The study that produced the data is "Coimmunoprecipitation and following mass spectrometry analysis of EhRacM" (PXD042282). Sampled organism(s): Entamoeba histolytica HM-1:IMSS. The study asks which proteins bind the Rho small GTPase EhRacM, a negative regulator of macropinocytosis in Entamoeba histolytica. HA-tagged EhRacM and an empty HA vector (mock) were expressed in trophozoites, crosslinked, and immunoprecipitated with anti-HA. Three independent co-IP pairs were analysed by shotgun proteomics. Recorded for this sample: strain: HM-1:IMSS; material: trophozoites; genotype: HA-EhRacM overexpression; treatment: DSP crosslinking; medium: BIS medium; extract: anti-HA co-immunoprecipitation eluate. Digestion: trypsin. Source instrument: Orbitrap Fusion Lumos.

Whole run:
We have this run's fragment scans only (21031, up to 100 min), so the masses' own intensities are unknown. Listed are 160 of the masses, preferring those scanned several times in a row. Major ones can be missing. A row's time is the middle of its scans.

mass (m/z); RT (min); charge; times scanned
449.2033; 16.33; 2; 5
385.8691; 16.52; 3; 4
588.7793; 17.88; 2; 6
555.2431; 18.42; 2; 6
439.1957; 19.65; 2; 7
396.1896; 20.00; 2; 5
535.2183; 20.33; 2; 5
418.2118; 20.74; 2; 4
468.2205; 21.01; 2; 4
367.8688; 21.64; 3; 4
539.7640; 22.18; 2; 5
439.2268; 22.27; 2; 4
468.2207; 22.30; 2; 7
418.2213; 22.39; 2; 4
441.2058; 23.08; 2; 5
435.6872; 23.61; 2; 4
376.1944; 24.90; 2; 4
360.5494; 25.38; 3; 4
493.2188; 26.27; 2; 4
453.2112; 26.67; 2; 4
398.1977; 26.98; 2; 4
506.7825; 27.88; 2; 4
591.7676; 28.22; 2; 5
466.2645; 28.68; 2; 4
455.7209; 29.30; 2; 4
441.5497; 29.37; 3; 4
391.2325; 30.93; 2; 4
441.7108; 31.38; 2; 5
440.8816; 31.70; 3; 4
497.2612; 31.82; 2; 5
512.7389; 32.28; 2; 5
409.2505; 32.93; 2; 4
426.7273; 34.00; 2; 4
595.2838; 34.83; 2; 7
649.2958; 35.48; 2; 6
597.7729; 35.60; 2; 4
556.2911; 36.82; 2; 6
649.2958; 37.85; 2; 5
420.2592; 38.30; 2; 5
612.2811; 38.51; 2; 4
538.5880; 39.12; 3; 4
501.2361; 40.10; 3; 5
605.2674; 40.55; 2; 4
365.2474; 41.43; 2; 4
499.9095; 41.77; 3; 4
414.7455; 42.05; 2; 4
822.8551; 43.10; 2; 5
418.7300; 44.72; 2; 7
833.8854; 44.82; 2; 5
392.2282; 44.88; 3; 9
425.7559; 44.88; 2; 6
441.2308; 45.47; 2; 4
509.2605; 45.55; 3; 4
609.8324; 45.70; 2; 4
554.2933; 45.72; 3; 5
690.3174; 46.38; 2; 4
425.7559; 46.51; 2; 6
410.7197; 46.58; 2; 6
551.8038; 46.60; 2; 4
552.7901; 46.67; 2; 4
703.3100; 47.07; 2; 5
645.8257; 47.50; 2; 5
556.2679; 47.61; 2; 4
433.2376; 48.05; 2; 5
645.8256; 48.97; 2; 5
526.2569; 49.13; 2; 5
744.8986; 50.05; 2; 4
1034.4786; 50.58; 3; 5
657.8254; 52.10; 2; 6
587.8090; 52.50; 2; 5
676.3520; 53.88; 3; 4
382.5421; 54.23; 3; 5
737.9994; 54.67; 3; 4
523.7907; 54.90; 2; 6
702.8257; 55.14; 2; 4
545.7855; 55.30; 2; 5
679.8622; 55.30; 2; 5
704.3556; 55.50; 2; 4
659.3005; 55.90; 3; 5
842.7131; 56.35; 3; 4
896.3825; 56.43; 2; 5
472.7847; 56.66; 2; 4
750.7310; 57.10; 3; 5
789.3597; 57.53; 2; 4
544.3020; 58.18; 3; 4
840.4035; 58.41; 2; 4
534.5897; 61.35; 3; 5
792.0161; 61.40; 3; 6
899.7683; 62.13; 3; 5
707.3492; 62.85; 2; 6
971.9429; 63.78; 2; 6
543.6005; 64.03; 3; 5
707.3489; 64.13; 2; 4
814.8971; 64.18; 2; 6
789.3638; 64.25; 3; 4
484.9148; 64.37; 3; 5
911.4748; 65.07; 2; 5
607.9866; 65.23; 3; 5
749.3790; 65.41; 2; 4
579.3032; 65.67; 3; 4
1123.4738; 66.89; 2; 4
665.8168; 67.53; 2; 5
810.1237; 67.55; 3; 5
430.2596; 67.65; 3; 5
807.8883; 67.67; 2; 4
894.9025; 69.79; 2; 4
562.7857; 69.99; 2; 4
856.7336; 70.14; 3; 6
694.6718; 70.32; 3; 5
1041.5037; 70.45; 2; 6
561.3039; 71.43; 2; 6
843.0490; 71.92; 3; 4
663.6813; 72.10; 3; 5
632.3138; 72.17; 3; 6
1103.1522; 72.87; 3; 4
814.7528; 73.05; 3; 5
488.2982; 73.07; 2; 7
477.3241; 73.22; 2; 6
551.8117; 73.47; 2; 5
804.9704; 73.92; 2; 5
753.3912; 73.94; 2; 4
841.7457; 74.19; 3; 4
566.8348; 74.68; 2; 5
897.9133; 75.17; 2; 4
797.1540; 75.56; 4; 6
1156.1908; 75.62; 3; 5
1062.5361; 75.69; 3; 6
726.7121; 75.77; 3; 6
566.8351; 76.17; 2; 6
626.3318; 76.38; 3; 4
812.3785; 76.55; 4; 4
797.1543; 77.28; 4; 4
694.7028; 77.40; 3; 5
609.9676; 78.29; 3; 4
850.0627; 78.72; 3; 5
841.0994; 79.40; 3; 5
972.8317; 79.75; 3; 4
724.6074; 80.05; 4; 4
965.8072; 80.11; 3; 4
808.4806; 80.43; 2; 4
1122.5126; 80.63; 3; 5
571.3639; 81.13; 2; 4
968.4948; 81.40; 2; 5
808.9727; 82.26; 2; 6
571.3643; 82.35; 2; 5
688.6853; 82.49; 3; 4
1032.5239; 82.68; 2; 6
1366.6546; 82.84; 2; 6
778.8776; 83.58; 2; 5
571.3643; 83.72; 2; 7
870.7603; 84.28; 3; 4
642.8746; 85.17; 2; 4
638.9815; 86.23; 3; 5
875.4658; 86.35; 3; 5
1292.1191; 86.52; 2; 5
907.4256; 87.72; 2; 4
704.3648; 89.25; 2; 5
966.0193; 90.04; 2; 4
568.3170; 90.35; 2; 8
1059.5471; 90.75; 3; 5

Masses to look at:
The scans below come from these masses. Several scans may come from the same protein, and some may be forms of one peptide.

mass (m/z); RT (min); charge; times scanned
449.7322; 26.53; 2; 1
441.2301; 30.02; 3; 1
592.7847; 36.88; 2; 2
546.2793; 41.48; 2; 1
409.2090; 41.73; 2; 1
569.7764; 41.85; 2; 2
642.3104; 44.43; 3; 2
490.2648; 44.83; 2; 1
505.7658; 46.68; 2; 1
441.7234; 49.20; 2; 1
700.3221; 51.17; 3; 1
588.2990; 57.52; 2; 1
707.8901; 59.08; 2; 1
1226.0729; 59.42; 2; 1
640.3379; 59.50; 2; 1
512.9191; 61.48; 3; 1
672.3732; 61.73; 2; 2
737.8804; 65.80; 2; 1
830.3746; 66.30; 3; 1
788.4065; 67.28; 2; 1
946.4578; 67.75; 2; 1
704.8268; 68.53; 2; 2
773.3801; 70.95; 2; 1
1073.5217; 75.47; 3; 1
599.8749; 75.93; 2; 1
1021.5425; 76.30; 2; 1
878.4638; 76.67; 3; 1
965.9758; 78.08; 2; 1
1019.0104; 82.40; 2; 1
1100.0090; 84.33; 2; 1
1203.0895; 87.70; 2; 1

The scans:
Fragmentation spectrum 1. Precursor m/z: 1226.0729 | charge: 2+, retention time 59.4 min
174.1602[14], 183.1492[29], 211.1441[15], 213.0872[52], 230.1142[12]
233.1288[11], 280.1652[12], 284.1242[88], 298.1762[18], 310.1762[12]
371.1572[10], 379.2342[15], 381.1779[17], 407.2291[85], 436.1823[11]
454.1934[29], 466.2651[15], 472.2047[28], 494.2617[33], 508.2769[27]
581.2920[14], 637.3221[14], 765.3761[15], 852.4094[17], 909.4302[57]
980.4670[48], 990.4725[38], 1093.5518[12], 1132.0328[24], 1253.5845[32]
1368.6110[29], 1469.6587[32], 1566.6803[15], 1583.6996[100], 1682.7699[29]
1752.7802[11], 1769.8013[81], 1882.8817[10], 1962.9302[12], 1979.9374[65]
What each peak is: 310.1762: y(2) | 407.2291: y(3) | 508.2769: y(4) | 637.3221: y(5) | 765.3761: y(6) | 852.4094: y(7) | 909.4302: y(8) | 980.4670: y(9) | 1093.5518: y(10) | 1253.5845: y(11) | 1368.6110: y(12) | 1469.6587: y(13) | 1583.6996: y(14) | 1682.7699: y(15) | 1769.8013: y(16) | 1882.8817: y(17) | 1979.9374: y(18) | 990.4725: y(18)²⁺ | 1132.0328: y(21)²⁺ | 472.2047: b(5) | 1566.6803: y(14)-NH3 | 1752.7802: y(16)-NH3 | 454.1934: b(5)-H2O | 183.1492: PI-CO internal | 211.1441: PI internal | 213.0872: PD internal | 280.1652: PIS-H2O internal | 284.1242: PDA internal | 298.1762: PIS internal | 371.1572: SPDA internal | 381.1779: PDAP internal | 494.2617: PDAPI internal | 581.2920: PDAPIS internal
Top candidate: TSPDAPISVNTDC(cam)LAGSQETPYK, 0.99
Source protein: Vacuolar sorting protein 26, putative (EHI_062490, A0A8U0WP80)

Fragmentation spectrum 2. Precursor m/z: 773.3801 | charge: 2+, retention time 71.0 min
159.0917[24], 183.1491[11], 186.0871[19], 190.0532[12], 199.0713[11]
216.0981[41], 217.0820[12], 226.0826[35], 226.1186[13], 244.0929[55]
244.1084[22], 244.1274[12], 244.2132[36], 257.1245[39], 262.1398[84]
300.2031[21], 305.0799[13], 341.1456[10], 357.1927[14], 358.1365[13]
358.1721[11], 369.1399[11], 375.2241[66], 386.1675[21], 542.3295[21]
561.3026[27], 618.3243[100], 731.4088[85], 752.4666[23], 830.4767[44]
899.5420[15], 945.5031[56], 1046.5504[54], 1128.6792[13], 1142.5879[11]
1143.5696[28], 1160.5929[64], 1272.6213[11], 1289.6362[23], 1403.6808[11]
What each peak is: 262.1398: y(2) | 375.2241: y(3) | 561.3026: y(4) | 618.3243: y(5) | 731.4088: y(6) | 830.4767: y(7) | 945.5031: y(8) | 1046.5504: y(9) | 1160.5929: y(10) | 1289.6362: y(11) | 1403.6808: y(12) | 257.1245: b(3) | 386.1675: b(4) | 244.1274: y(2)-H2O | 1142.5879: y(10)-H2O | 1143.5696: y(10)-NH3 | 1272.6213: y(11)-NH3 | 369.1399: b(4)-NH3 | 358.1721: a(4) | 186.0871: AN internal | 199.0713: TD-H2O internal | 216.0981: NT internal | 217.0820: TD internal | 226.0826: NE-H2O internal | 244.0929: NE internal | 244.1084: GW internal | 357.1927: LGW internal | 358.1365: NEN internal | 159.0917: imm(W)
Top candidate: AANENTDVLGWIDK, 0.99
Source protein: Fe-hydrogenase, putative (EHI_073390, C4LXK4)

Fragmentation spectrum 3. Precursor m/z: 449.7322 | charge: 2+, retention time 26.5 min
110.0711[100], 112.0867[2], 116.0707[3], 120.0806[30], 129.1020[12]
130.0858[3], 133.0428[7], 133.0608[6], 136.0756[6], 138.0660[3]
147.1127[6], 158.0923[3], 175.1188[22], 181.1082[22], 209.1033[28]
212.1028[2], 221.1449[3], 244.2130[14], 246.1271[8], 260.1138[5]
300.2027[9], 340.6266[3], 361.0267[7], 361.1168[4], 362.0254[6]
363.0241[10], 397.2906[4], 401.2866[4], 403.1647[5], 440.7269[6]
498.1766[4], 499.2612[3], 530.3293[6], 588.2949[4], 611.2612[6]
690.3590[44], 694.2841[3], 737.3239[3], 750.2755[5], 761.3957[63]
What each peak is: 175.1188: y(1) | 401.2866: y(3) | 530.3293: y(4) | 690.3590: y(5) | 761.3957: y(6) | 209.1033: b(2) | 498.1766: b(4) | 611.2612: b(5) | 158.0923: y(1)-NH3 | 181.1082: a(2) | 440.7269: p-H2O²⁺ | 361.1168: AC(cam)E internal | 403.1647: C(cam)EL internal | 110.0711: imm(H) | 112.0867: imm(R-NH3) | 133.0428: imm(C(cam))
Top candidate: HAC(cam)ELIR, 0.99
Source protein: Fe-hydrogenase, putative (EHI_073390, C4LXK4)

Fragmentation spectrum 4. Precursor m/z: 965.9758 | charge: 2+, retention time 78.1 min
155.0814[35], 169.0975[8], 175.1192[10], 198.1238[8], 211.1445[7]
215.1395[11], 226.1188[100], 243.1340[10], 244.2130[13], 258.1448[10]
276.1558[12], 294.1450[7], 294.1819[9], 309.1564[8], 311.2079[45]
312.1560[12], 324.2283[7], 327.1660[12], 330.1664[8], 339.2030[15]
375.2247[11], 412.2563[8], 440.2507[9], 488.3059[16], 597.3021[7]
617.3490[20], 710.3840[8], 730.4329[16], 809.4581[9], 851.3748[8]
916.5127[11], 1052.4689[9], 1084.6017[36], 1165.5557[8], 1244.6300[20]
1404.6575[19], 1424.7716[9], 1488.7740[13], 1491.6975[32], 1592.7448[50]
What each peak is: 276.1558: y(2) | 375.2247: y(3) | 488.3059: y(4) | 617.3490: y(5) | 730.4329: y(6) | 916.5127: y(7) | 1084.6017: y(9) | 1244.6300: y(10) | 1404.6575: y(11) | 1491.6975: y(12) | 1592.7448: y(13) | 155.0814: b(2) | 226.1188: b(3) | 339.2030: b(4) | 440.2507: b(5) | 258.1448: y(2)-H2O | 198.1238: a(3) | 311.2079: a(4) | 412.2563: a(5) | 169.0975: PA internal | 215.1395: IT internal | 243.1340: IE internal | 597.3021: PAWIE internal | 710.3840: PAWIEL internal
Top candidate: GPAITSC(cam)C(cam)PAWIELVEK, 0.99
Source protein: Fe-hydrogenase, putative (EHI_073390, C4LXK4)

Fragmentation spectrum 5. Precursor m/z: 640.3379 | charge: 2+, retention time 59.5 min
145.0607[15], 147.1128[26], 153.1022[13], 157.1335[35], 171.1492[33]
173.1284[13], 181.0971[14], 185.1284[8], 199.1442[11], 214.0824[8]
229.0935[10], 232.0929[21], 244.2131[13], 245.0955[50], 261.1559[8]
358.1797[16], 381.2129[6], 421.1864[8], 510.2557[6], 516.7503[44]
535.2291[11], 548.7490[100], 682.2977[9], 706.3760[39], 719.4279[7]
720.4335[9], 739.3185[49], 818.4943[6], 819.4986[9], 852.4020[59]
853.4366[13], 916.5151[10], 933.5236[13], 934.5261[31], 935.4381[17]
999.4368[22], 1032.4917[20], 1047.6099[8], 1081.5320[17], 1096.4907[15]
What each peak is: 147.1128: y(1) | 381.2129: y(3) | 510.2557: y(4) | 706.3760: y(6) | 1081.5320: y(9) | 199.1442: b(2) | 171.1492: a(2)
Top candidate: VVNNFPVESFK, 0.99
Source protein: EhCdc50 protein (EhCdc50, C4M6E4)
Probably co-isolated: ALPM(ox)LGFNC(cam)NK/2 at m/z 640.81, with 185.1284: b(2) | 261.1559: y(2) | 421.1864: y(3) | 535.2291: y(4) | 682.2977: y(5) | 739.3185: y(6) | 852.4020: y(7) | 999.4368: y(8) | 1096.4907: y(9)

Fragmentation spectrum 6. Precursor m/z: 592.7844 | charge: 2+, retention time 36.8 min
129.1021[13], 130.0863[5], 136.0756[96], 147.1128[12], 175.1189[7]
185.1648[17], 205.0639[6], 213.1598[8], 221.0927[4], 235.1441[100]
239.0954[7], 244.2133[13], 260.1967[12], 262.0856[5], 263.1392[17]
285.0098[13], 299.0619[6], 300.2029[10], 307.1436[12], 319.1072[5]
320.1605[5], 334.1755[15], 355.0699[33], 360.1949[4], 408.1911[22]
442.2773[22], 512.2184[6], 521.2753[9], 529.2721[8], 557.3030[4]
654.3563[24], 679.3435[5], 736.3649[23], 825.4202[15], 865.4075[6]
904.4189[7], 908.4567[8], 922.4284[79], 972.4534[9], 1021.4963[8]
What each peak is: 147.1128: y(1) | 307.1436: y(2) | 408.1911: y(3) | 521.2753: y(4) | 679.3435: y(6) | 736.3649: y(7) | 865.4075: y(8) | 922.4284: y(9) | 1021.4963: y(10) | 263.1392: b(2) | 320.1605: b(3) | 129.1021: y(1)-H2O | 130.0863: y(1)-NH3 | 904.4189: y(9)-H2O | 235.1441: a(2) | 262.0856: TC(cam) internal | 136.0756: imm(Y)
Top candidate: YVGEGSALTC(cam)K, 0.99
Source protein: EhCdc50 protein (EhCdc50, C4M6E4)

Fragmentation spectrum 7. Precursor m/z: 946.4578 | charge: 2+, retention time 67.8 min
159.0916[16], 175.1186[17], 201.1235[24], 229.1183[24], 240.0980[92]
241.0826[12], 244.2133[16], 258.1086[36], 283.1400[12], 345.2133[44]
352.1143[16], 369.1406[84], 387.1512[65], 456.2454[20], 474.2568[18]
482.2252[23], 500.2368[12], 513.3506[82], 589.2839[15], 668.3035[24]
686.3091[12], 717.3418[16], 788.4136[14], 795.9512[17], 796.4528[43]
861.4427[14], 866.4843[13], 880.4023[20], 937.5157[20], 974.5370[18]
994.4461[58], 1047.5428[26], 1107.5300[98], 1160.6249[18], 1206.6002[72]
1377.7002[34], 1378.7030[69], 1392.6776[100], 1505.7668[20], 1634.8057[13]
What each peak is: 345.2133: y(3) | 474.2568: y(4) | 589.2839: y(5) | 717.3418: y(6) | 880.4023: y(7) | 994.4461: y(8) | 1107.5300: y(9) | 1206.6002: y(10) | 1392.6776: y(11) | 1505.7668: y(12) | 1634.8057: y(13) | 258.1086: b(2) | 387.1512: b(3) | 500.2368: b(4) | 686.3091: b(5) | 456.2454: y(4)-H2O | 240.0980: b(2)-H2O | 241.0826: b(2)-NH3 | 369.1406: b(3)-H2O | 482.2252: b(4)-H2O | 668.3035: b(5)-H2O | 159.0916: imm(W)
Top candidate: EQEIWVINYQDEPTK, 0.99
Source protein: Vacuolar sorting protein 26, putative (EHI_062490, A0A8U0WP80)

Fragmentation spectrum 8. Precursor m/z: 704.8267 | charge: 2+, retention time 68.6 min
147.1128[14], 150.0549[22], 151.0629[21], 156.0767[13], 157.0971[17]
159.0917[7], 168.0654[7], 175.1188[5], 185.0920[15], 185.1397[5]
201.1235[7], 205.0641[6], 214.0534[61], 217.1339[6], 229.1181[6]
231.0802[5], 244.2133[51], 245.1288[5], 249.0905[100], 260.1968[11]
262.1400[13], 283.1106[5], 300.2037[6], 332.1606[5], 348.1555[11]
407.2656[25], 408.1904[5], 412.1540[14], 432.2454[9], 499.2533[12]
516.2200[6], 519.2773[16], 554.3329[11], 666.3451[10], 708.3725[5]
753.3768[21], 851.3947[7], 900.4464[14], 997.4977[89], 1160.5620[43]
What each peak is: 147.1128: y(1) | 262.1400: y(2) | 432.2454: y(4) | 519.2773: y(5) | 666.3451: y(6) | 753.3768: y(7) | 900.4464: y(8) | 997.4977: y(9) | 499.2533: y(9)²⁺ | 1160.5620: y(10) | 249.0905: b(2) | 412.1540: b(3) | 185.0920: b(2)-CH4SO | 231.0802: b(2)-H2O | 348.1555: b(3)-CH4SO | 201.1235: ID-CO internal | 217.1339: PF-CO internal | 229.1181: ID internal | 245.1288: PF internal | 332.1606: PFS internal | 408.1904: YPF internal
Top candidate: TM(ox)YPFSFSGIDK, 0.99
Source protein: Vacuolar sorting protein 26, putative (EHI_062490, A0A8U0WP80)

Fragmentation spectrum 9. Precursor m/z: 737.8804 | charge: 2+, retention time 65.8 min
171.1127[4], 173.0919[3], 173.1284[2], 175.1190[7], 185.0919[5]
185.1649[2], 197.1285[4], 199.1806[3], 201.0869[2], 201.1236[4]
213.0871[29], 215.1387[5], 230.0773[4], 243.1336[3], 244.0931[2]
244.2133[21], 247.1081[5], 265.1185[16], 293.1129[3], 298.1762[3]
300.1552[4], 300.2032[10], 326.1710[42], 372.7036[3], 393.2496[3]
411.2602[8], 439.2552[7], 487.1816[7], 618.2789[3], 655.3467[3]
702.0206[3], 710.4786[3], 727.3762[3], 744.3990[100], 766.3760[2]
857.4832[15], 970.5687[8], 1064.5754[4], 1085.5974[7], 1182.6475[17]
What each peak is: 175.1190: y(1) | 744.3990: y(7) | 372.7036: y(7)²⁺ | 857.4832: y(8) | 970.5687: y(9) | 1085.5974: y(10) | 1182.6475: y(11) | 293.1129: b(2) | 618.2789: b(5) | 727.3762: y(7)-NH3 | 487.1816: b(4)-H2O | 265.1185: a(2) | 173.0919: TA internal | 185.0919: PD-CO internal | 213.0871: PD internal | 326.1710: PDL internal | 439.2552: PDLI internal
Top candidate: EYPDLIPNVSTAR, 0.99
Source protein: Fe-hydrogenase, putative (EHI_073390, C4LXK4)

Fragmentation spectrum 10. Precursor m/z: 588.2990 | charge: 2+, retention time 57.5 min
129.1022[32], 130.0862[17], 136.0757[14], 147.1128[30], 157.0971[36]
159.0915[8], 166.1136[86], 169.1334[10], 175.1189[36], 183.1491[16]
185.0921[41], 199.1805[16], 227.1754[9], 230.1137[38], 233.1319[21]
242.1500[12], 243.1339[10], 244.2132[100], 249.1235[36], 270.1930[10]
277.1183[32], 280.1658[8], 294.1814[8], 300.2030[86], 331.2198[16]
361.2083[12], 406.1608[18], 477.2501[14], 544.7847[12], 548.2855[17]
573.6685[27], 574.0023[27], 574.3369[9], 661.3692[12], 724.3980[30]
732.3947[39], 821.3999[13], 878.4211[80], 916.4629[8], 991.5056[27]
What each peak is: 147.1128: y(1) | 477.2501: y(4) | 548.2855: y(5) | 661.3692: y(6) | 821.3999: y(7) | 878.4211: y(8) | 991.5056: y(9) | 544.7847: y(10)²⁺ | 185.0921: b(2) | 129.1022: y(1)-H2O | 130.0862: y(1)-NH3 | 280.1658: b(3)-H2O | 157.0971: a(2) | 242.1500: LAG internal
Top candidate: SPIGC(cam)LAGC(cam)IK, 0.99
Source protein: Fe-hydrogenase, putative (EHI_073390, C4LXK4)

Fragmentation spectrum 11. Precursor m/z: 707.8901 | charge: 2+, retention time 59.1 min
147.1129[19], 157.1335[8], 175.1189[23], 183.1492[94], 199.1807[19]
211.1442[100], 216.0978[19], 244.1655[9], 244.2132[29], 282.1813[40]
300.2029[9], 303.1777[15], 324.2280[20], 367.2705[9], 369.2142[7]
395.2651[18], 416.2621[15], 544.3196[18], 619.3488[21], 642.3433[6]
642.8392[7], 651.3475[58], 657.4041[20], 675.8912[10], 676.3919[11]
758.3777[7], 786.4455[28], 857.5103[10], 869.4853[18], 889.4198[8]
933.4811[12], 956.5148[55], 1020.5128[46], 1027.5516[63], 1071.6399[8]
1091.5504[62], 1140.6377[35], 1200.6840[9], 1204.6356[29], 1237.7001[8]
What each peak is: 175.1189: y(1) | 303.1777: y(2) | 416.2621: y(3) | 544.3196: y(4) | 657.4041: y(5) | 786.4455: y(6) | 933.4811: y(7) | 1020.5128: y(8) | 1091.5504: y(9) | 1204.6356: y(10) | 651.3475: y(11)²⁺ | 211.1442: b(2) | 324.2280: b(3) | 395.2651: b(4) | 758.3777: b(7) | 869.4853: y(7)-CH4SO | 956.5148: y(8)-CH4SO | 1027.5516: y(9)-CH4SO | 1140.6377: y(10)-CH4SO | 619.3488: y(11)-CH4SO²⁺ | 642.3433: y(11)-H2O²⁺ | 642.8392: y(11)-NH3²⁺ | 183.1492: a(2) | 367.2705: a(4) | 675.8912: p-CH4SO²⁺ | 282.1813: PLA internal | 369.2142: PLAS internal | 676.3919: p-CH4SO²⁺ 13C
Top candidate: LPLASM(ox)ELQIQR, 0.99
Source protein: Vacuolar sorting protein 26, putative (EHI_062490, A0A8U0WP80)

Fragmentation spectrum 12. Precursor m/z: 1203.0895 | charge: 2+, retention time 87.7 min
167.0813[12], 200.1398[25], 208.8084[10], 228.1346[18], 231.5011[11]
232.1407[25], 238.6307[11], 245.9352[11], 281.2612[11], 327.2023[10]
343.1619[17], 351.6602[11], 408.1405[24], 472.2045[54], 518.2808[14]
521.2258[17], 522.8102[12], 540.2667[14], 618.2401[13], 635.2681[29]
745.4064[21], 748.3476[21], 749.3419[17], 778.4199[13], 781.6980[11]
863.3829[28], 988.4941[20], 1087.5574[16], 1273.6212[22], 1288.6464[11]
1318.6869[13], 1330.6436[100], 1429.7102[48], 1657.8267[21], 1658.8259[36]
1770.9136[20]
What each peak is: 518.2808: y(4) | 745.4064: y(6) | 988.4941: y(8) | 1087.5574: y(9) | 1273.6212: y(11) | 1330.6436: y(12) | 1429.7102: y(13) | 1657.8267: y(15) | 1770.9136: y(16) | 228.1346: b(2) | 343.1619: b(3) | 472.2045: b(4) | 635.2681: b(5) | 748.3476: b(6) | 863.3829: b(7) | 618.2401: b(5)-NH3 | 200.1398: a(2) | 327.2023: IVGG internal | 408.1405: DEY internal | 521.2258: IDEY internal | 1658.8259: y(15) 13C
Top candidate: NIDEYIDIVGGEVNENLEELK, 0.99
Source protein: Nucleosome assembly protein, putative (EHI_120340, C4M8H9)

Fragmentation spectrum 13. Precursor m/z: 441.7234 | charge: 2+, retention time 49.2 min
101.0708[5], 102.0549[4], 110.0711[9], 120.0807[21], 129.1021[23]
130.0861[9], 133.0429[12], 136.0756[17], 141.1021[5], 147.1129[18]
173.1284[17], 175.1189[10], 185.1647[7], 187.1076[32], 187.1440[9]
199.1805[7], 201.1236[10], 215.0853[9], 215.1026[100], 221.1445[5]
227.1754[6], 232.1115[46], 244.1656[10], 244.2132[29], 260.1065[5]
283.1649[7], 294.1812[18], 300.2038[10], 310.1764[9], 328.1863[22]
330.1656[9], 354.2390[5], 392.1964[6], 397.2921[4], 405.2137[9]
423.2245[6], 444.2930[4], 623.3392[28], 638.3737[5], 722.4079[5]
What each peak is: 147.1129: y(1) | 294.1812: y(2) | 423.2245: y(3) | 623.3392: y(5) | 722.4079: y(6) | 260.1065: b(2) | 129.1021: y(1)-H2O | 130.0861: y(1)-NH3 | 405.2137: y(3)-H2O | 133.0429: a(1) | 232.1115: a(2) | 330.1656: SIE internal | 102.0549: imm(E) | 120.0807: imm(F)
Top candidate: C(cam)VSIEFK, 0.99
Source protein: Vacuolar sorting protein 26, putative (EHI_062490, A0A8U0WP80)

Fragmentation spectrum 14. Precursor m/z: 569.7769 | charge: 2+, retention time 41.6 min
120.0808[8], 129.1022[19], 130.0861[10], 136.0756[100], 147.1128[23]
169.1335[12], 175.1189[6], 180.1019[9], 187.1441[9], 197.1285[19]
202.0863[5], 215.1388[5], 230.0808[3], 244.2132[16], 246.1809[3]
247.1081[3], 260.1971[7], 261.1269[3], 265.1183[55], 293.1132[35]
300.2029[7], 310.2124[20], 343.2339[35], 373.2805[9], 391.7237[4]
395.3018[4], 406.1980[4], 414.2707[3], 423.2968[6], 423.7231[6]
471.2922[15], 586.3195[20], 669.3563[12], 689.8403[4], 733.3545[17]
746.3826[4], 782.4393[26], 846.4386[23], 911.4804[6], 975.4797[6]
What each peak is: 147.1128: y(1) | 246.1809: y(2) | 343.2339: y(3) | 414.2707: y(4) | 471.2922: y(5) | 586.3195: y(6) | 733.3545: y(7) | 846.4386: y(8) | 423.7231: y(8)²⁺ | 975.4797: y(9) | 293.1132: b(2) | 406.1980: b(3) | 129.1022: y(1)-H2O | 130.0861: y(1)-NH3 | 669.3563: y(7)-CH4SO | 782.4393: y(8)-CH4SO | 391.7237: y(8)-CH4SO²⁺ | 911.4804: y(9)-CH4SO | 265.1183: a(2) | 169.1335: PV-CO internal | 197.1285: PV internal | 261.1269: LM(ox) internal | 136.0756: imm(Y)
Top candidate: YELM(ox)DGAPVK, 0.99
Source protein: Vacuolar sorting protein 26, putative (EHI_062490, A0A8U0WP80)

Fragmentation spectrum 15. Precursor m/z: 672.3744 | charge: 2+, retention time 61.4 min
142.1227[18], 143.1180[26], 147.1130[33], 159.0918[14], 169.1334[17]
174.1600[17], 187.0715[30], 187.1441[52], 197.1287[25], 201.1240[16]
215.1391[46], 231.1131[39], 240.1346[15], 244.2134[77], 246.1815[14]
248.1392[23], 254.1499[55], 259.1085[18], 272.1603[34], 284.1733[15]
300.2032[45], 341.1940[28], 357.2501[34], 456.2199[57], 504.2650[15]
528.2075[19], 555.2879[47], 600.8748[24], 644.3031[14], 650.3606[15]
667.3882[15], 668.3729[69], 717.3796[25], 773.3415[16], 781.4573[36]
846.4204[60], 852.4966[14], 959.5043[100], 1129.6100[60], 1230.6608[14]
What each peak is: 147.1130: y(1) | 246.1815: y(2) | 504.2650: y(4) | 717.3796: y(6) | 846.4204: y(7) | 959.5043: y(8) | 1129.6100: y(10) | 1230.6608: y(11) | 215.1391: b(2) | 272.1603: b(3) | 197.1287: b(2)-H2O | 254.1499: b(3)-H2O | 187.1441: a(2)
Top candidate: LTGIIENVEEVK, 0.99
Source protein: EhCdc50 protein (EhCdc50, C4M6E4)

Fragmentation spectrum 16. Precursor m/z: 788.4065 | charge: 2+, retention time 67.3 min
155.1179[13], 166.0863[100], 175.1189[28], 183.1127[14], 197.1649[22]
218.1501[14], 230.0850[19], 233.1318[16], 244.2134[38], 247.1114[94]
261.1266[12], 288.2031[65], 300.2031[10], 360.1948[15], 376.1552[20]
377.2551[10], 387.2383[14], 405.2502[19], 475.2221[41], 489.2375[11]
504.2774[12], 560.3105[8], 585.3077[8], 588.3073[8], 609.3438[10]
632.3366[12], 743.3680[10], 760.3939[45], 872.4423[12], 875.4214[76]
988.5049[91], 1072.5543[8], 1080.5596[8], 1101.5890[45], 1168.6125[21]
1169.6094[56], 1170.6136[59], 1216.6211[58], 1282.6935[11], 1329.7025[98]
What each peak is: 175.1189: y(1) | 288.2031: y(2) | 504.2774: y(4) | 632.3366: y(5) | 760.3939: y(6) | 875.4214: y(7) | 988.5049: y(8) | 1101.5890: y(9) | 1216.6211: y(10) | 1329.7025: y(11) | 247.1114: b(2) | 360.1948: b(3) | 475.2221: b(4) | 588.3073: b(5) | 743.3680: y(6)-NH3 | 183.1127: b(2)-CH4SO | 560.3105: a(5) | 233.1318: M(ox)L-CO internal | 261.1266: M(ox)L internal | 376.1552: M(ox)LD internal | 489.2375: M(ox)LDI internal
Top candidate: VM(ox)LDILDQQTDIR, 0.99
Source protein: Fe-hydrogenase, putative (EHI_073390, C4LXK4)

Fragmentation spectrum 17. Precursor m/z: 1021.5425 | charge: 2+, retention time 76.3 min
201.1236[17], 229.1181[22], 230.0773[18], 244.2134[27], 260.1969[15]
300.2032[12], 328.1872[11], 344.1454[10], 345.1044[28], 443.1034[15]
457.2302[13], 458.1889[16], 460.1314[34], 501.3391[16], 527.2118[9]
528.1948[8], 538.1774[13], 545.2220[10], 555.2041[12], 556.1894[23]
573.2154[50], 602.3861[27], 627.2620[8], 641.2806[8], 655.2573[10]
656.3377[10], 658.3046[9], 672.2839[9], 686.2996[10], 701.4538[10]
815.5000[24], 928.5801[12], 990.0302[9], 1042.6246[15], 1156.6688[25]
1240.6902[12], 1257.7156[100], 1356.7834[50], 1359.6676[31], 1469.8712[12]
What each peak is: 260.1969: y(2) | 501.3391: y(4) | 602.3861: y(5) | 701.4538: y(6) | 815.5000: y(7) | 928.5801: y(8) | 1042.6246: y(9) | 1156.6688: y(10) | 1257.7156: y(11) | 1356.7834: y(12) | 1469.8712: y(13) | 229.1181: b(2) | 458.1889: b(4) | 573.2154: b(5) | 686.2996: b(6) | 1240.6902: y(11)-NH3 | 555.2041: b(5)-H2O | 556.1894: b(5)-NH3 | 201.1236: a(2) | 545.2220: a(5) | 658.3046: a(6) | 230.0773: DN internal | 328.1872: DLV internal | 344.1454: DDL internal | 345.1044: DND internal | 460.1314: DNDD internal
Top candidate: IDNDDLVTNNLNVTQILK, 0.98
Source protein: Nuclear condensin complex subunit 3 C-terminal domain-containing protein (EHI_062830, C4M1Q7)

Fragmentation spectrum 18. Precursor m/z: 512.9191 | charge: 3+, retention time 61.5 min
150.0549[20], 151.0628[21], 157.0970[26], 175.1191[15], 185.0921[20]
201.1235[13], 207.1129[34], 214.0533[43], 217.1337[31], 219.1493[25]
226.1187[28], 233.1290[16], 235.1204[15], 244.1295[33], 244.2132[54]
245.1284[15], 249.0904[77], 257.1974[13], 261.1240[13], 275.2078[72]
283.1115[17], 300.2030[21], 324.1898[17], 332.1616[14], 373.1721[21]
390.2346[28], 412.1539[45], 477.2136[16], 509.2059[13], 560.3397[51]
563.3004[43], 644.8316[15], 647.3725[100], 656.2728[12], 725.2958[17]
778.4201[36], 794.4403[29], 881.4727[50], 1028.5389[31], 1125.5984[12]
Relative to scan 8, the neutral mass is about 128.10 Da heavier. Shared peaks include scan 8's b(2) and b(3). Shifted by that mass: scan 8's y(1) to 275.2078 (y(2) here), y(2) to 390.2346 (y(3) here), y(4) to 560.3397 (y(5) here), y(5) to 647.3725 (y(6) here), y(6) to 794.4403 (y(7) here).
What each peak is: 275.2078: y(2) | 390.2346: y(3) | 560.3397: y(5) | 647.3725: y(6) | 324.1898: y(6)²⁺ | 794.4403: y(7) | 881.4727: y(8) | 1028.5389: y(9) | 1125.5984: y(10) | 563.3004: y(10)²⁺ | 644.8316: y(11)²⁺ | 249.0904: b(2) | 412.1539: b(3) | 509.2059: b(4) | 656.2728: b(5) | 257.1974: y(2)-H2O | 185.0921: b(2)-CH4SO | 725.2958: b(6)-H2O | 217.1337: PF-CO internal | 233.1290: YP-CO internal | 244.1295: DK internal | 245.1284: PF internal | 261.1240: YP internal | 332.1616: PFS internal | 373.1721: SGID internal
Top candidate: TM(ox)YPFSFSGIDKK, 0.99
Source protein: Vacuolar sorting protein 26, putative (EHI_062490, A0A8U0WP80)

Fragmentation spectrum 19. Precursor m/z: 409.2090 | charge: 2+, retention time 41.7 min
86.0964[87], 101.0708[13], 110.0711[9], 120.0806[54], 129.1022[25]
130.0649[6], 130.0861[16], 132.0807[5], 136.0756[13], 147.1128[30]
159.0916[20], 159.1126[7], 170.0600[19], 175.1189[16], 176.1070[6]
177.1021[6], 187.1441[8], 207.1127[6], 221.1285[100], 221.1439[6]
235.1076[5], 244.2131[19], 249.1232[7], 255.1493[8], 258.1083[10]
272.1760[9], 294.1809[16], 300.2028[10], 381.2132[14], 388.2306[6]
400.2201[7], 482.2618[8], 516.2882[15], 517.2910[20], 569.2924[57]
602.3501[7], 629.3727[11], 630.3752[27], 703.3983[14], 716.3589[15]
What each peak is: 147.1128: y(1) | 294.1809: y(2) | 381.2132: y(3) | 482.2618: y(4) | 569.2924: y(5) | 716.3589: y(6) | 249.1232: b(2) | 129.1022: y(1)-H2O | 130.0861: y(1)-NH3 | 221.1285: a(2) | 207.1127: FS-CO internal | 235.1076: FS internal | 120.0806: imm(F)
Top candidate: TFSTSFK, 0.99
Source protein: EhCdc50 protein (EhCdc50, C4M6E4)

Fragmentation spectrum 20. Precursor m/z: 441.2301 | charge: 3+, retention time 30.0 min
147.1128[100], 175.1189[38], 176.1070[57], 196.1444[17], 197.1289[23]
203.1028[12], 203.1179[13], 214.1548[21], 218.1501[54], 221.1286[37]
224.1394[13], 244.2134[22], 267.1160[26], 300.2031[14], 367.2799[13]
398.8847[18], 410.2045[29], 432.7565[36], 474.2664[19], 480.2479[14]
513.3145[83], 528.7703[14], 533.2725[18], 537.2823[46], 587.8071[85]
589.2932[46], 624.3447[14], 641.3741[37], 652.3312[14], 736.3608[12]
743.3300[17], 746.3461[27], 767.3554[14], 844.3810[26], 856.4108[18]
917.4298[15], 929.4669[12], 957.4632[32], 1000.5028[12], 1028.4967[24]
What each peak is: 147.1128: y(1) | 218.1501: y(2) | 537.2823: y(9)²⁺ | 587.8071: y(10)²⁺ | 528.7703: y(9)-NH3²⁺ | 221.1286: a(2)
Top candidate: FTQEREEALAK, 0.90
Source protein: Fe-hydrogenase, putative (EHI_073390, C4LXK4)

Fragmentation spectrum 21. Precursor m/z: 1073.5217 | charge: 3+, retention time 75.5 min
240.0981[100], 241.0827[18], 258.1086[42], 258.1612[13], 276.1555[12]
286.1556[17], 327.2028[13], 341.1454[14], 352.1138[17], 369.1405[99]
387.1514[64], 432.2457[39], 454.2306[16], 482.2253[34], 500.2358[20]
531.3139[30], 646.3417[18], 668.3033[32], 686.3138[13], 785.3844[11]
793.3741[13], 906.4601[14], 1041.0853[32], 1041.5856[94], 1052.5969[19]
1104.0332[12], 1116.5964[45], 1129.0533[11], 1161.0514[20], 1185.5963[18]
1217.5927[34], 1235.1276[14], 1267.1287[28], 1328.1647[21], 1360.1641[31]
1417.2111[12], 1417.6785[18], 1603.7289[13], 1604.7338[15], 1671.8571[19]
Against scan 7, this peptide measures about 1326.64 Da heavier. Shared peaks include that scan's b(2), b(3), b(4) and b(5). Shifted by that mass: scan 7's y(3) to 1671.8571 (y(15) here).
What each peak is: 276.1555: y(2) | 432.2457: y(4) | 531.3139: y(5) | 646.3417: y(6) | 793.3741: y(7) | 906.4601: y(8) | 1116.5964: y(10) | 1671.8571: y(15) | 1104.0332: y(19)²⁺ | 1161.0514: y(20)²⁺ | 1217.5927: y(21)²⁺ | 1267.1287: y(22)²⁺ | 1360.1641: y(23)²⁺ | 258.1086: b(2) | 387.1514: b(3) | 500.2358: b(4) | 686.3138: b(5) | 785.3844: b(6) | 1052.5969: y(10)-CH4SO | 1129.0533: y(20)-CH4SO²⁺ | 1185.5963: y(21)-CH4SO²⁺ | 1235.1276: y(22)-CH4SO²⁺ | 1328.1647: y(23)-CH4SO²⁺ | 240.0981: b(2)-H2O | 241.0827: b(2)-NH3 | 369.1405: b(3)-H2O | 482.2253: b(4)-H2O | 668.3033: b(5)-H2O | 258.1612: WV-CO internal | 286.1556: WV internal | 327.2028: VIN internal
Top candidate: EQEIWVINYQDEPTKNDPILM(ox)DVGVEK, 0.99
Source protein: Vacuolar sorting protein 26, putative (EHI_062490, A0A8U0WP80)

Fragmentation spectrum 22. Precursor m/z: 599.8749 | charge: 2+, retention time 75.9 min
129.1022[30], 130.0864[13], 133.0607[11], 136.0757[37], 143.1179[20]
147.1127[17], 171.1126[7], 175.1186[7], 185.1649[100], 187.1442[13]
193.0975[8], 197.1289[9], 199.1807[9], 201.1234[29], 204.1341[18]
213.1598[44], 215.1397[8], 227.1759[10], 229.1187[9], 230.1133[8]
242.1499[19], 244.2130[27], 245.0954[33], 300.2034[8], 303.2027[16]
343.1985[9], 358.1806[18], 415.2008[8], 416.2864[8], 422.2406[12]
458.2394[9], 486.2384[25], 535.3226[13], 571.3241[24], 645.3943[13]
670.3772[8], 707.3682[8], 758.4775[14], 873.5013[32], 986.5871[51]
What each peak is: 147.1127: y(1) | 204.1341: y(2) | 303.2027: y(3) | 416.2864: y(4) | 645.3943: y(6) | 758.4775: y(7) | 873.5013: y(8) | 986.5871: y(9) | 213.1598: b(2) | 129.1022: y(1)-H2O | 130.0864: y(1)-NH3 | 185.1649: a(2) | 187.1442: LT-CO internal | 197.1289: LT-H2O internal | 199.1807: IL-CO internal | 201.1234: LD-CO internal | 215.1397: LT internal | 227.1759: IL internal | 229.1187: LD internal | 230.1133: TQ internal | 242.1499: QI internal | 343.1985: LTQ internal
Top candidate: VILDLTQIVGK, 0.99
Source protein: Nuclear condensin complex subunit 3 C-terminal domain-containing protein (EHI_062830, C4M1Q7)

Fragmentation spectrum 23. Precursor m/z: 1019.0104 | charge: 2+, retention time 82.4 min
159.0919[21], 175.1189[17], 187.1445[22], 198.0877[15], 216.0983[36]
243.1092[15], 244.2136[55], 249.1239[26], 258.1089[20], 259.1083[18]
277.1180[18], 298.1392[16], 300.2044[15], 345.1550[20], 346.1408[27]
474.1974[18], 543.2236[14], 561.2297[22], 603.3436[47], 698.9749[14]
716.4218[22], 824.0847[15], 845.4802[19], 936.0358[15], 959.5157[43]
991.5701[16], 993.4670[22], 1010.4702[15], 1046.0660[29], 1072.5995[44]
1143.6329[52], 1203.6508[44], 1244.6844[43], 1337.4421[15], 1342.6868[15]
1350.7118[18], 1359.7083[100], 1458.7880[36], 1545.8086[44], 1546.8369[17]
What each peak is: 603.3436: y(5) | 716.4218: y(6) | 845.4802: y(7) | 959.5157: y(8) | 1072.5995: y(9) | 1143.6329: y(10) | 1244.6844: y(11) | 1359.7083: y(12) | 1458.7880: y(13) | 1545.8086: y(14) | 277.1180: b(2) | 1342.6868: y(12)-NH3 | 259.1083: b(2)-H2O | 346.1408: b(3)-H2O | 474.1974: b(4)-H2O | 561.2297: b(5)-H2O | 249.1239: a(2) | 198.0877: SQ-H2O internal | 216.0983: SQ internal | 243.1092: NQ internal
Top candidate: EFSQSVDTALNEINQTLK, 0.99
Source protein: Exosome component 10, putative (EHI_021400, C4M054)

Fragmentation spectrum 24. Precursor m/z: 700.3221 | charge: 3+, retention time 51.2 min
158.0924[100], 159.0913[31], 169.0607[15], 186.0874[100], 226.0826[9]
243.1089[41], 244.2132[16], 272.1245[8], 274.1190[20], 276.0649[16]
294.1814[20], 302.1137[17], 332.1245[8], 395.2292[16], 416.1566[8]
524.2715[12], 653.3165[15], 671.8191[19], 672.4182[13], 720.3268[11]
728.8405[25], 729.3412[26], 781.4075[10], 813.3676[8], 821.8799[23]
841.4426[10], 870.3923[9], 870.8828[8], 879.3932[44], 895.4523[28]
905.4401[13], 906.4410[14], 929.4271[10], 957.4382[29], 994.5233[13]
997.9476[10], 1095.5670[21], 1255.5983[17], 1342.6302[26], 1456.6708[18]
What each peak is: 294.1814: y(2) | 395.2292: y(3) | 524.2715: y(4) | 653.3165: y(5) | 781.4075: y(6) | 895.4523: y(7) | 994.5233: y(8) | 1095.5670: y(9) | 1255.5983: y(10) | 1342.6302: y(11) | 671.8191: y(11)²⁺ | 1456.6708: y(12) | 728.8405: y(12)²⁺ | 821.8799: y(13)²⁺ | 879.3932: y(14)²⁺ | 957.4382: y(16)²⁺ | 186.0874: b(2) | 243.1089: b(3) | 720.3268: y(12)-NH3²⁺ | 813.3676: y(13)-NH3²⁺ | 870.3923: y(14)-H2O²⁺ | 870.8828: y(14)-NH3²⁺ | 169.0607: b(2)-NH3 | 226.0826: b(3)-NH3 | 158.0924: a(2) | 272.1245: GVD internal | 274.1190: DW-CO internal | 302.1137: DW internal | 416.1566: DWN internal | 159.0913: imm(W) | 729.3412: y(12)²⁺ 13C
Top candidate: NAGVDWNSC(cam)TVNKEETFK, 0.99
Source protein: Fe-hydrogenase, putative (EHI_073390, C4LXK4)

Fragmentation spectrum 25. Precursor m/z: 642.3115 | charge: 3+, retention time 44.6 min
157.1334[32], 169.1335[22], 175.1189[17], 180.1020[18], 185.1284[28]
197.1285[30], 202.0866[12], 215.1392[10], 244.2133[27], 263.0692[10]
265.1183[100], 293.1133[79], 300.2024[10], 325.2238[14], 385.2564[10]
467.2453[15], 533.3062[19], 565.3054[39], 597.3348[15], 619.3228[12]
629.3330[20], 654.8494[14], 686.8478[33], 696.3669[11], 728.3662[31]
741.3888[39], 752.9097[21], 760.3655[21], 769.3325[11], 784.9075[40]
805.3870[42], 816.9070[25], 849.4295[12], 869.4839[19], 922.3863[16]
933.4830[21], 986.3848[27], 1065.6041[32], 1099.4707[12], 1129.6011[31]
Against scan 14, the neutral mass is about 786.37 Da heavier. Shared peaks include that scan's b(2). Shifted by that mass, divided by the ion's charge: scan 14's y(1) to 933.4830 (y(8) here), y(3) to 1129.6011 (y(10) here), y(8)²⁺ to 816.9070 (y(15)²⁺ here).
What each peak is: 175.1189: y(1) | 385.2564: y(3) | 619.3228: y(5) | 805.3870: y(7) | 933.4830: y(8) | 467.2453: y(8)²⁺ | 1129.6011: y(10) | 565.3054: y(10)²⁺ | 629.3330: y(12)²⁺ | 686.8478: y(13)²⁺ | 760.3655: y(14)²⁺ | 816.9070: y(15)²⁺ | 293.1133: b(2) | 741.3888: y(7)-CH4SO | 869.4839: y(8)-CH4SO | 1065.6041: y(10)-CH4SO | 533.3062: y(10)-CH4SO²⁺ | 597.3348: y(12)-CH4SO²⁺ | 654.8494: y(13)-CH4SO²⁺ | 728.3662: y(14)-CH4SO²⁺ | 784.9075: y(15)-CH4SO²⁺ | 265.1183: a(2) | 169.1335: PV-CO internal | 197.1285: PV internal | 263.0692: M(ox)D internal | 325.2238: PVK internal
Top candidate: YELM(ox)DGAPVKGESM(ox)PIR, 0.99
Source protein: Vacuolar sorting protein 26, putative (EHI_062490, A0A8U0WP80)

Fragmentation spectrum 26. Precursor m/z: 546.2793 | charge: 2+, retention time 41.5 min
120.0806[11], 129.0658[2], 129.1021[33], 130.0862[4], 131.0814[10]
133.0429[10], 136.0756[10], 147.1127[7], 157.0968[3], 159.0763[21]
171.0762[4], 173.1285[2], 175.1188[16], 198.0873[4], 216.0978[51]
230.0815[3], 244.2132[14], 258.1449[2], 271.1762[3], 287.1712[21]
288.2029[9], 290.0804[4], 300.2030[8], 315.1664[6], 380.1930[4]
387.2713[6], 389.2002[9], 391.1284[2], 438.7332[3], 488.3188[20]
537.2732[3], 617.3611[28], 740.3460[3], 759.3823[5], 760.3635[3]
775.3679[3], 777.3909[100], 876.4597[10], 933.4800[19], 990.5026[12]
What each peak is: 175.1188: y(1) | 288.2029: y(2) | 387.2713: y(3) | 488.3188: y(4) | 617.3611: y(5) | 777.3909: y(6) | 389.2002: y(6)²⁺ | 876.4597: y(7) | 438.7332: y(7)²⁺ | 933.4800: y(8) | 990.5026: y(9) | 159.0763: b(2) | 216.0978: b(3) | 315.1664: b(4) | 271.1762: y(2)-NH3 | 759.3823: y(6)-H2O | 760.3635: y(6)-NH3 | 380.1930: y(6)-H2O²⁺ | 198.0873: b(3)-H2O | 131.0814: a(2) | 287.1712: a(4) | 537.2732: p-H2O²⁺ | 129.1021: GV-CO internal | 157.0968: GV internal | 290.0804: C(cam)E internal | 391.1284: C(cam)ET internal | 133.0429: imm(C(cam))
Top candidate: TGGVC(cam)ETVLR, 0.99
Source protein: Fe-hydrogenase, putative (EHI_073390, C4LXK4)

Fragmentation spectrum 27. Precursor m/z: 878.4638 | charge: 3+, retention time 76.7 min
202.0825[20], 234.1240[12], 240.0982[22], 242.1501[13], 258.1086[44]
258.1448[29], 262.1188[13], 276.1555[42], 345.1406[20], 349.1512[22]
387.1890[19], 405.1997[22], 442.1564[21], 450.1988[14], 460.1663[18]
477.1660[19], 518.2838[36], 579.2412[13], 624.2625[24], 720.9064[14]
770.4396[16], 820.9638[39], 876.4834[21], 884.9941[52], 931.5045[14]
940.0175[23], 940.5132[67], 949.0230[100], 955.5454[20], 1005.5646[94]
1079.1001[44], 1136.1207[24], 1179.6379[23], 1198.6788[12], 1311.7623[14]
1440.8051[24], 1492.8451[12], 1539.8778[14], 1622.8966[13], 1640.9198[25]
What each peak is: 276.1555: y(2) | 405.1997: y(3) | 518.2838: y(4) | 955.5454: y(8) | 1198.6788: y(10) | 1311.7623: y(11) | 1440.8051: y(12) | 720.9064: y(12)²⁺ | 1539.8778: y(13) | 770.4396: y(13)²⁺ | 1640.9198: y(14) | 820.9638: y(14)²⁺ | 884.9941: y(15)²⁺ | 949.0230: y(16)²⁺ | 1005.5646: y(17)²⁺ | 1079.1001: y(18)²⁺ | 1136.1207: y(19)²⁺ | 624.2625: b(6) | 258.1448: y(2)-H2O | 387.1890: y(3)-H2O | 876.4834: y(15)-NH3²⁺ | 940.0175: y(16)-H2O²⁺ | 940.5132: y(16)-NH3²⁺ | 258.1086: b(3)-H2O | 345.1406: b(4)-H2O | 460.1663: b(5)-NH3 | 202.0825: SN internal | 234.1240: NF-CO internal | 242.1501: IQ internal | 262.1188: NF internal | 349.1512: SNF internal | 450.1988: TSNF internal
Top candidate: SSTSNFIQQTVELSRPNIILEEK, 0.99
Source protein: Vacuolar sorting protein 26, putative (EHI_062490, A0A8U0WP80)

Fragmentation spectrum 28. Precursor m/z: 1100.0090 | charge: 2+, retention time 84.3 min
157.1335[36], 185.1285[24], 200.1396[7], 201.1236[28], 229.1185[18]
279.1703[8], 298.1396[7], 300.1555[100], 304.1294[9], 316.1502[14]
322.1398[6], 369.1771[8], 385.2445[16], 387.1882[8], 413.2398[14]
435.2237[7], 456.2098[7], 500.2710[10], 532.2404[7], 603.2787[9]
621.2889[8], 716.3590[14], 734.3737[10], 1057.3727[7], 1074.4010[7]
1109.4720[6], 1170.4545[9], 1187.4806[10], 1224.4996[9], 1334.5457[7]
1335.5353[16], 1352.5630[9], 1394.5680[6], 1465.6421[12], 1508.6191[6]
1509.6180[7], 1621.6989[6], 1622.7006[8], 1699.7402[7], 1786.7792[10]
What each peak is: 279.1703: y(2) | 1109.4720: y(9) | 1224.4996: y(10) | 1352.5630: y(11) | 1465.6421: y(12) | 1699.7402: y(14) | 1786.7792: y(15) | 185.1285: b(2) | 300.1555: b(3) | 413.2398: b(4) | 500.2710: b(5) | 734.3737: b(7) | 1334.5457: y(11)-H2O | 1335.5353: y(11)-NH3 | 716.3590: b(7)-H2O | 157.1335: a(2) | 385.2445: a(4) | 201.1236: IS internal | 229.1185: ID internal | 298.1396: DIS-H2O internal | 304.1294: SSF-H2O internal | 316.1502: DIS internal | 322.1398: SSF internal | 435.2237: ISSF internal
Top candidate: AIDISSFIQDDKQDDDNLF, 0.99
Source protein: Vacuolar sorting protein 26, putative (EHI_062490, A0A8U0WP80)

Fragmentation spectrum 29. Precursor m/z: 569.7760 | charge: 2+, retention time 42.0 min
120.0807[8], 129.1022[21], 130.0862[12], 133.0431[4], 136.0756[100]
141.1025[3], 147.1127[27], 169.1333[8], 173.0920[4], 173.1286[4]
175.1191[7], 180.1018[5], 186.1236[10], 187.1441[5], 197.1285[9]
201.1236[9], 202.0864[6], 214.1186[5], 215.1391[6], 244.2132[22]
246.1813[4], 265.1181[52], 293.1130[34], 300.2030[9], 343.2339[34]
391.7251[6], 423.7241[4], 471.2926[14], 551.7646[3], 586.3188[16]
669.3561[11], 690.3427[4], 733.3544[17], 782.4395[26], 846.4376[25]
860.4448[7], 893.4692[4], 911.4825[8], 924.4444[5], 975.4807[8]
The same precursor as scan 14 and at about the same time. Shared peaks include that scan's y(2), y(3), y(5), y(6), y(7), y(8), y(8)²⁺ and y(9).
What each peak is: 147.1127: y(1) | 246.1813: y(2) | 343.2339: y(3) | 471.2926: y(5) | 586.3188: y(6) | 733.3544: y(7) | 846.4376: y(8) | 423.7241: y(8)²⁺ | 975.4807: y(9) | 293.1130: b(2) | 129.1022: y(1)-H2O | 130.0862: y(1)-NH3 | 669.3561: y(7)-CH4SO | 782.4395: y(8)-CH4SO | 391.7251: y(8)-CH4SO²⁺ | 911.4825: y(9)-CH4SO | 265.1181: a(2) | 169.1333: PV-CO internal | 197.1285: PV internal | 136.0756: imm(Y)
Top candidate: YELM(ox)DGAPVK, 0.99
Source protein: Vacuolar sorting protein 26, putative (EHI_062490, A0A8U0WP80)

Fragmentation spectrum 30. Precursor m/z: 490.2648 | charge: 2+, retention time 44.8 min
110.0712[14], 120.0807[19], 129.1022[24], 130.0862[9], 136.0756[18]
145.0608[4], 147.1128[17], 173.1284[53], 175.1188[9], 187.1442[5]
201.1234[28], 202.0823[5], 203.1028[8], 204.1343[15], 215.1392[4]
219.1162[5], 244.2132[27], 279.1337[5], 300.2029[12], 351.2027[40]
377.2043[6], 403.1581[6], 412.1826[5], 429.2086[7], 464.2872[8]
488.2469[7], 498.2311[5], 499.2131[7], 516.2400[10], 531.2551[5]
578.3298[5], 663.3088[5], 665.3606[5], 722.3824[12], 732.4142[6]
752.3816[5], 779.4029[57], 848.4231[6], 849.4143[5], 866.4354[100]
What each peak is: 147.1128: y(1) | 204.1343: y(2) | 351.2027: y(3) | 464.2872: y(4) | 578.3298: y(5) | 665.3606: y(6) | 722.3824: y(7) | 779.4029: y(8) | 866.4354: y(9) | 201.1234: b(2) | 516.2400: b(6) | 129.1022: y(1)-H2O | 130.0862: y(1)-NH3 | 848.4231: y(9)-H2O | 849.4143: y(9)-NH3 | 498.2311: b(6)-H2O | 499.2131: b(6)-NH3 | 173.1284: a(2) | 488.2469: a(6) | 145.0608: SG internal | 202.0823: SN internal | 120.0807: imm(F)
Top candidate: ISGGSNIFGK, 0.99
Source protein: Fe-hydrogenase, putative (EHI_073390, C4LXK4)

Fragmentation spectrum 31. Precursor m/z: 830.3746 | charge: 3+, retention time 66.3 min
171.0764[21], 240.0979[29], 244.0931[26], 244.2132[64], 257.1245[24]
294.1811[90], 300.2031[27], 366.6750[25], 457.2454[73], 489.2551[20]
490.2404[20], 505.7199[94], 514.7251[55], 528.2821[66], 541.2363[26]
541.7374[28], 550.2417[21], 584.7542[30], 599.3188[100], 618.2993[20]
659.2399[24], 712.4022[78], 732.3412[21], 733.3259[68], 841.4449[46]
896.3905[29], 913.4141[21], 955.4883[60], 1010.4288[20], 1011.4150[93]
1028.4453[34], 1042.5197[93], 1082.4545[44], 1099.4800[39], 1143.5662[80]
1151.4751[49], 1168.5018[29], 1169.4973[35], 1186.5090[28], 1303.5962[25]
What each peak is: 294.1811: y(2) | 457.2454: y(3) | 528.2821: y(4) | 599.3188: y(5) | 712.4022: y(6) | 841.4449: y(7) | 955.4883: y(8) | 1042.5197: y(9) | 1143.5662: y(10) | 1303.5962: y(11) | 257.1245: b(2) | 913.4141: b(7) | 1028.4453: b(8) | 514.7251: b(8)²⁺ | 1099.4800: b(9) | 550.2417: b(9)²⁺ | 1186.5090: b(10) | 240.0979: b(2)-NH3 | 489.2551: b(4)-H2O | 490.2404: b(4)-NH3 | 618.2993: b(5)-NH3 | 732.3412: b(6)-H2O | 733.3259: b(6)-NH3 | 366.6750: b(6)-H2O²⁺ | 896.3905: b(7)-NH3 | 1010.4288: b(8)-H2O | 1011.4150: b(8)-NH3 | 505.7199: b(8)-H2O²⁺ | 1082.4545: b(9)-NH3 | 541.2363: b(9)-H2O²⁺ | 1168.5018: b(10)-H2O | 584.7542: b(10)-H2O²⁺ | 244.0931: QD internal | 541.7374: b(9)-H2O²⁺ 13C | 1169.4973: b(10)-H2O 13C
Top candidate: QQIHQDYDASC(cam)TSNEIAAYFK, 0.99
Source protein: Fe-hydrogenase, putative (EHI_073390, C4LXK4)

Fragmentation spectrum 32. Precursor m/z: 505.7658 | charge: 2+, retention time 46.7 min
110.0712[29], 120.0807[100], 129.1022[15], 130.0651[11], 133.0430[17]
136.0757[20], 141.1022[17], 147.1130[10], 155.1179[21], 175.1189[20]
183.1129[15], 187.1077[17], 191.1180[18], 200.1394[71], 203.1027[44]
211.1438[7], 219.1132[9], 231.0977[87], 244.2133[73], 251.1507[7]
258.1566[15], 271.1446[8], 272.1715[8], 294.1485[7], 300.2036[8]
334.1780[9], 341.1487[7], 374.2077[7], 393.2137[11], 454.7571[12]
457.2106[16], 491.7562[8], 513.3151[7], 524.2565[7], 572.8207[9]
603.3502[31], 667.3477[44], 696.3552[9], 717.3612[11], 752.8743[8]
What each peak is: 147.1130: y(1) | 294.1485: y(2) | 457.2106: y(3) | 667.3477: y(5) | 334.1780: y(5)²⁺ | 231.0977: b(2) | 129.1022: y(1)-H2O | 393.2137: y(3)-CH4SO | 603.3502: y(5)-CH4SO | 203.1027: a(2) | 374.2077: PIY internal | 136.0757: imm(Y)
Top candidate: TEIPIYM(ox)K, 0.99
Source protein: Vacuolar sorting protein 26, putative (EHI_062490, A0A8U0WP80)

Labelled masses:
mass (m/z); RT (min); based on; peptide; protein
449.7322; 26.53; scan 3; HAC(cam)ELIR; Fe-hydrogenase, putative (C4LXK4)
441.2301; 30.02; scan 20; FTQEREEALAK; Fe-hydrogenase, putative (C4LXK4)
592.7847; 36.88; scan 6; YVGEGSALTC(cam)K; EhCdc50
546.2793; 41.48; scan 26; TGGVC(cam)ETVLR; Fe-hydrogenase, putative (C4LXK4)
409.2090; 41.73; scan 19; TFSTSFK; EhCdc50
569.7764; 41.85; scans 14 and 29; YELM(ox)DGAPVK; Vacuolar sorting protein 26, putative (A0A8U0WP80)
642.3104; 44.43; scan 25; YELM(ox)DGAPVKGESM(ox)PIR; Vacuolar sorting protein 26, putative (A0A8U0WP80)
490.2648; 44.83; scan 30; ISGGSNIFGK; Fe-hydrogenase, putative (C4LXK4)
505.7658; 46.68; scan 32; TEIPIYM(ox)K; Vacuolar sorting protein 26, putative (A0A8U0WP80)
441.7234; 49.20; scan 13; C(cam)VSIEFK; Vacuolar sorting protein 26, putative (A0A8U0WP80)
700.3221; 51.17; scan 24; NAGVDWNSC(cam)TVNKEETFK; Fe-hydrogenase, putative (C4LXK4)
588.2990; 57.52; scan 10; SPIGC(cam)LAGC(cam)IK; Fe-hydrogenase, putative (C4LXK4)
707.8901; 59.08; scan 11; LPLASM(ox)ELQIQR; Vacuolar sorting protein 26, putative (A0A8U0WP80)
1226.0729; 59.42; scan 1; TSPDAPISVNTDC(cam)LAGSQETPYK; Vacuolar sorting protein 26, putative (A0A8U0WP80)
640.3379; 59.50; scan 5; VVNNFPVESFK; EhCdc50
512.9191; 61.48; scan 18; TM(ox)YPFSFSGIDKK; Vacuolar sorting protein 26, putative (A0A8U0WP80)
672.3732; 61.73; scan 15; LTGIIENVEEVK; EhCdc50
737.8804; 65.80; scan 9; EYPDLIPNVSTAR; Fe-hydrogenase, putative (C4LXK4)
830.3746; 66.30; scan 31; QQIHQDYDASC(cam)TSNEIAAYFK; Fe-hydrogenase, putative (C4LXK4)
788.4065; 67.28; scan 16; VM(ox)LDILDQQTDIR; Fe-hydrogenase, putative (C4LXK4)
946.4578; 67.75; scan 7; EQEIWVINYQDEPTK; Vacuolar sorting protein 26, putative (A0A8U0WP80)
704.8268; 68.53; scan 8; TM(ox)YPFSFSGIDK; Vacuolar sorting protein 26, putative (A0A8U0WP80)
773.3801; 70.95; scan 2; AANENTDVLGWIDK; Fe-hydrogenase, putative (C4LXK4)
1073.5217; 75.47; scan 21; EQEIWVINYQDEPTKNDPILM(ox)DVGVEK; Vacuolar sorting protein 26, putative (A0A8U0WP80)
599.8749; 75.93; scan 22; VILDLTQIVGK; Nuclear condensin complex subunit 3 C-terminal domain-containing protein (C4M1Q7)
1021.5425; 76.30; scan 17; IDNDDLVTNNLNVTQILK; Nuclear condensin complex subunit 3 C-terminal domain-containing protein (C4M1Q7)
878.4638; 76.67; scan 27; SSTSNFIQQTVELSRPNIILEEK; Vacuolar sorting protein 26, putative (A0A8U0WP80)
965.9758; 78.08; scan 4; GPAITSC(cam)C(cam)PAWIELVEK; Fe-hydrogenase, putative (C4LXK4)
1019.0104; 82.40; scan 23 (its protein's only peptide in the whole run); EFSQSVDTALNEINQTLK; Exosome component 10, putative (C4M054) (rests on one peptide)
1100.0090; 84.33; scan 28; AIDISSFIQDDKQDDDNLF; Vacuolar sorting protein 26, putative (A0A8U0WP80)
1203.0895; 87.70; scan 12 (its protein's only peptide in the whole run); NIDEYIDIVGGEVNENLEELK; Nucleosome assembly protein, putative (C4M8H9) (rests on one peptide)

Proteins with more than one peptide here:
- Scans 1, 7, 8, 11, 13, 14, 18, 21, 25, 27, 28, 29 and 32: 12 peptides of Vacuolar sorting protein 26, putative (EHI_062490, A0A8U0WP80). These scans cover residues 33-40, 77-112, 142-175, 198-209, 229-245, 300-322 and 395-413 of its 413 residues.
- Scans 2, 3, 4, 9, 10, 16, 20, 24, 26, 30 and 31: 11 peptides of Fe-hydrogenase, putative (EHI_073390, C4LXK4). These scans cover residues 176-216, 248-268, 278-288, 301-320, 325-342, 375-381 and 421-447 of its 468 residues.
- Scans 5, 6, 15 and 19: 4 peptides of EhCdc50 protein (EhCdc50, C4M6E4). These scans cover residues 12-18, 66-76, 231-242 and 249-259 of its 316 residues.
- Scans 17 and 22: 2 peptides of Nuclear condensin complex subunit 3 C-terminal domain-containing protein (EHI_062830, C4M1Q7). These scans cover residues 83-100 and 611-621 of its 657 residues.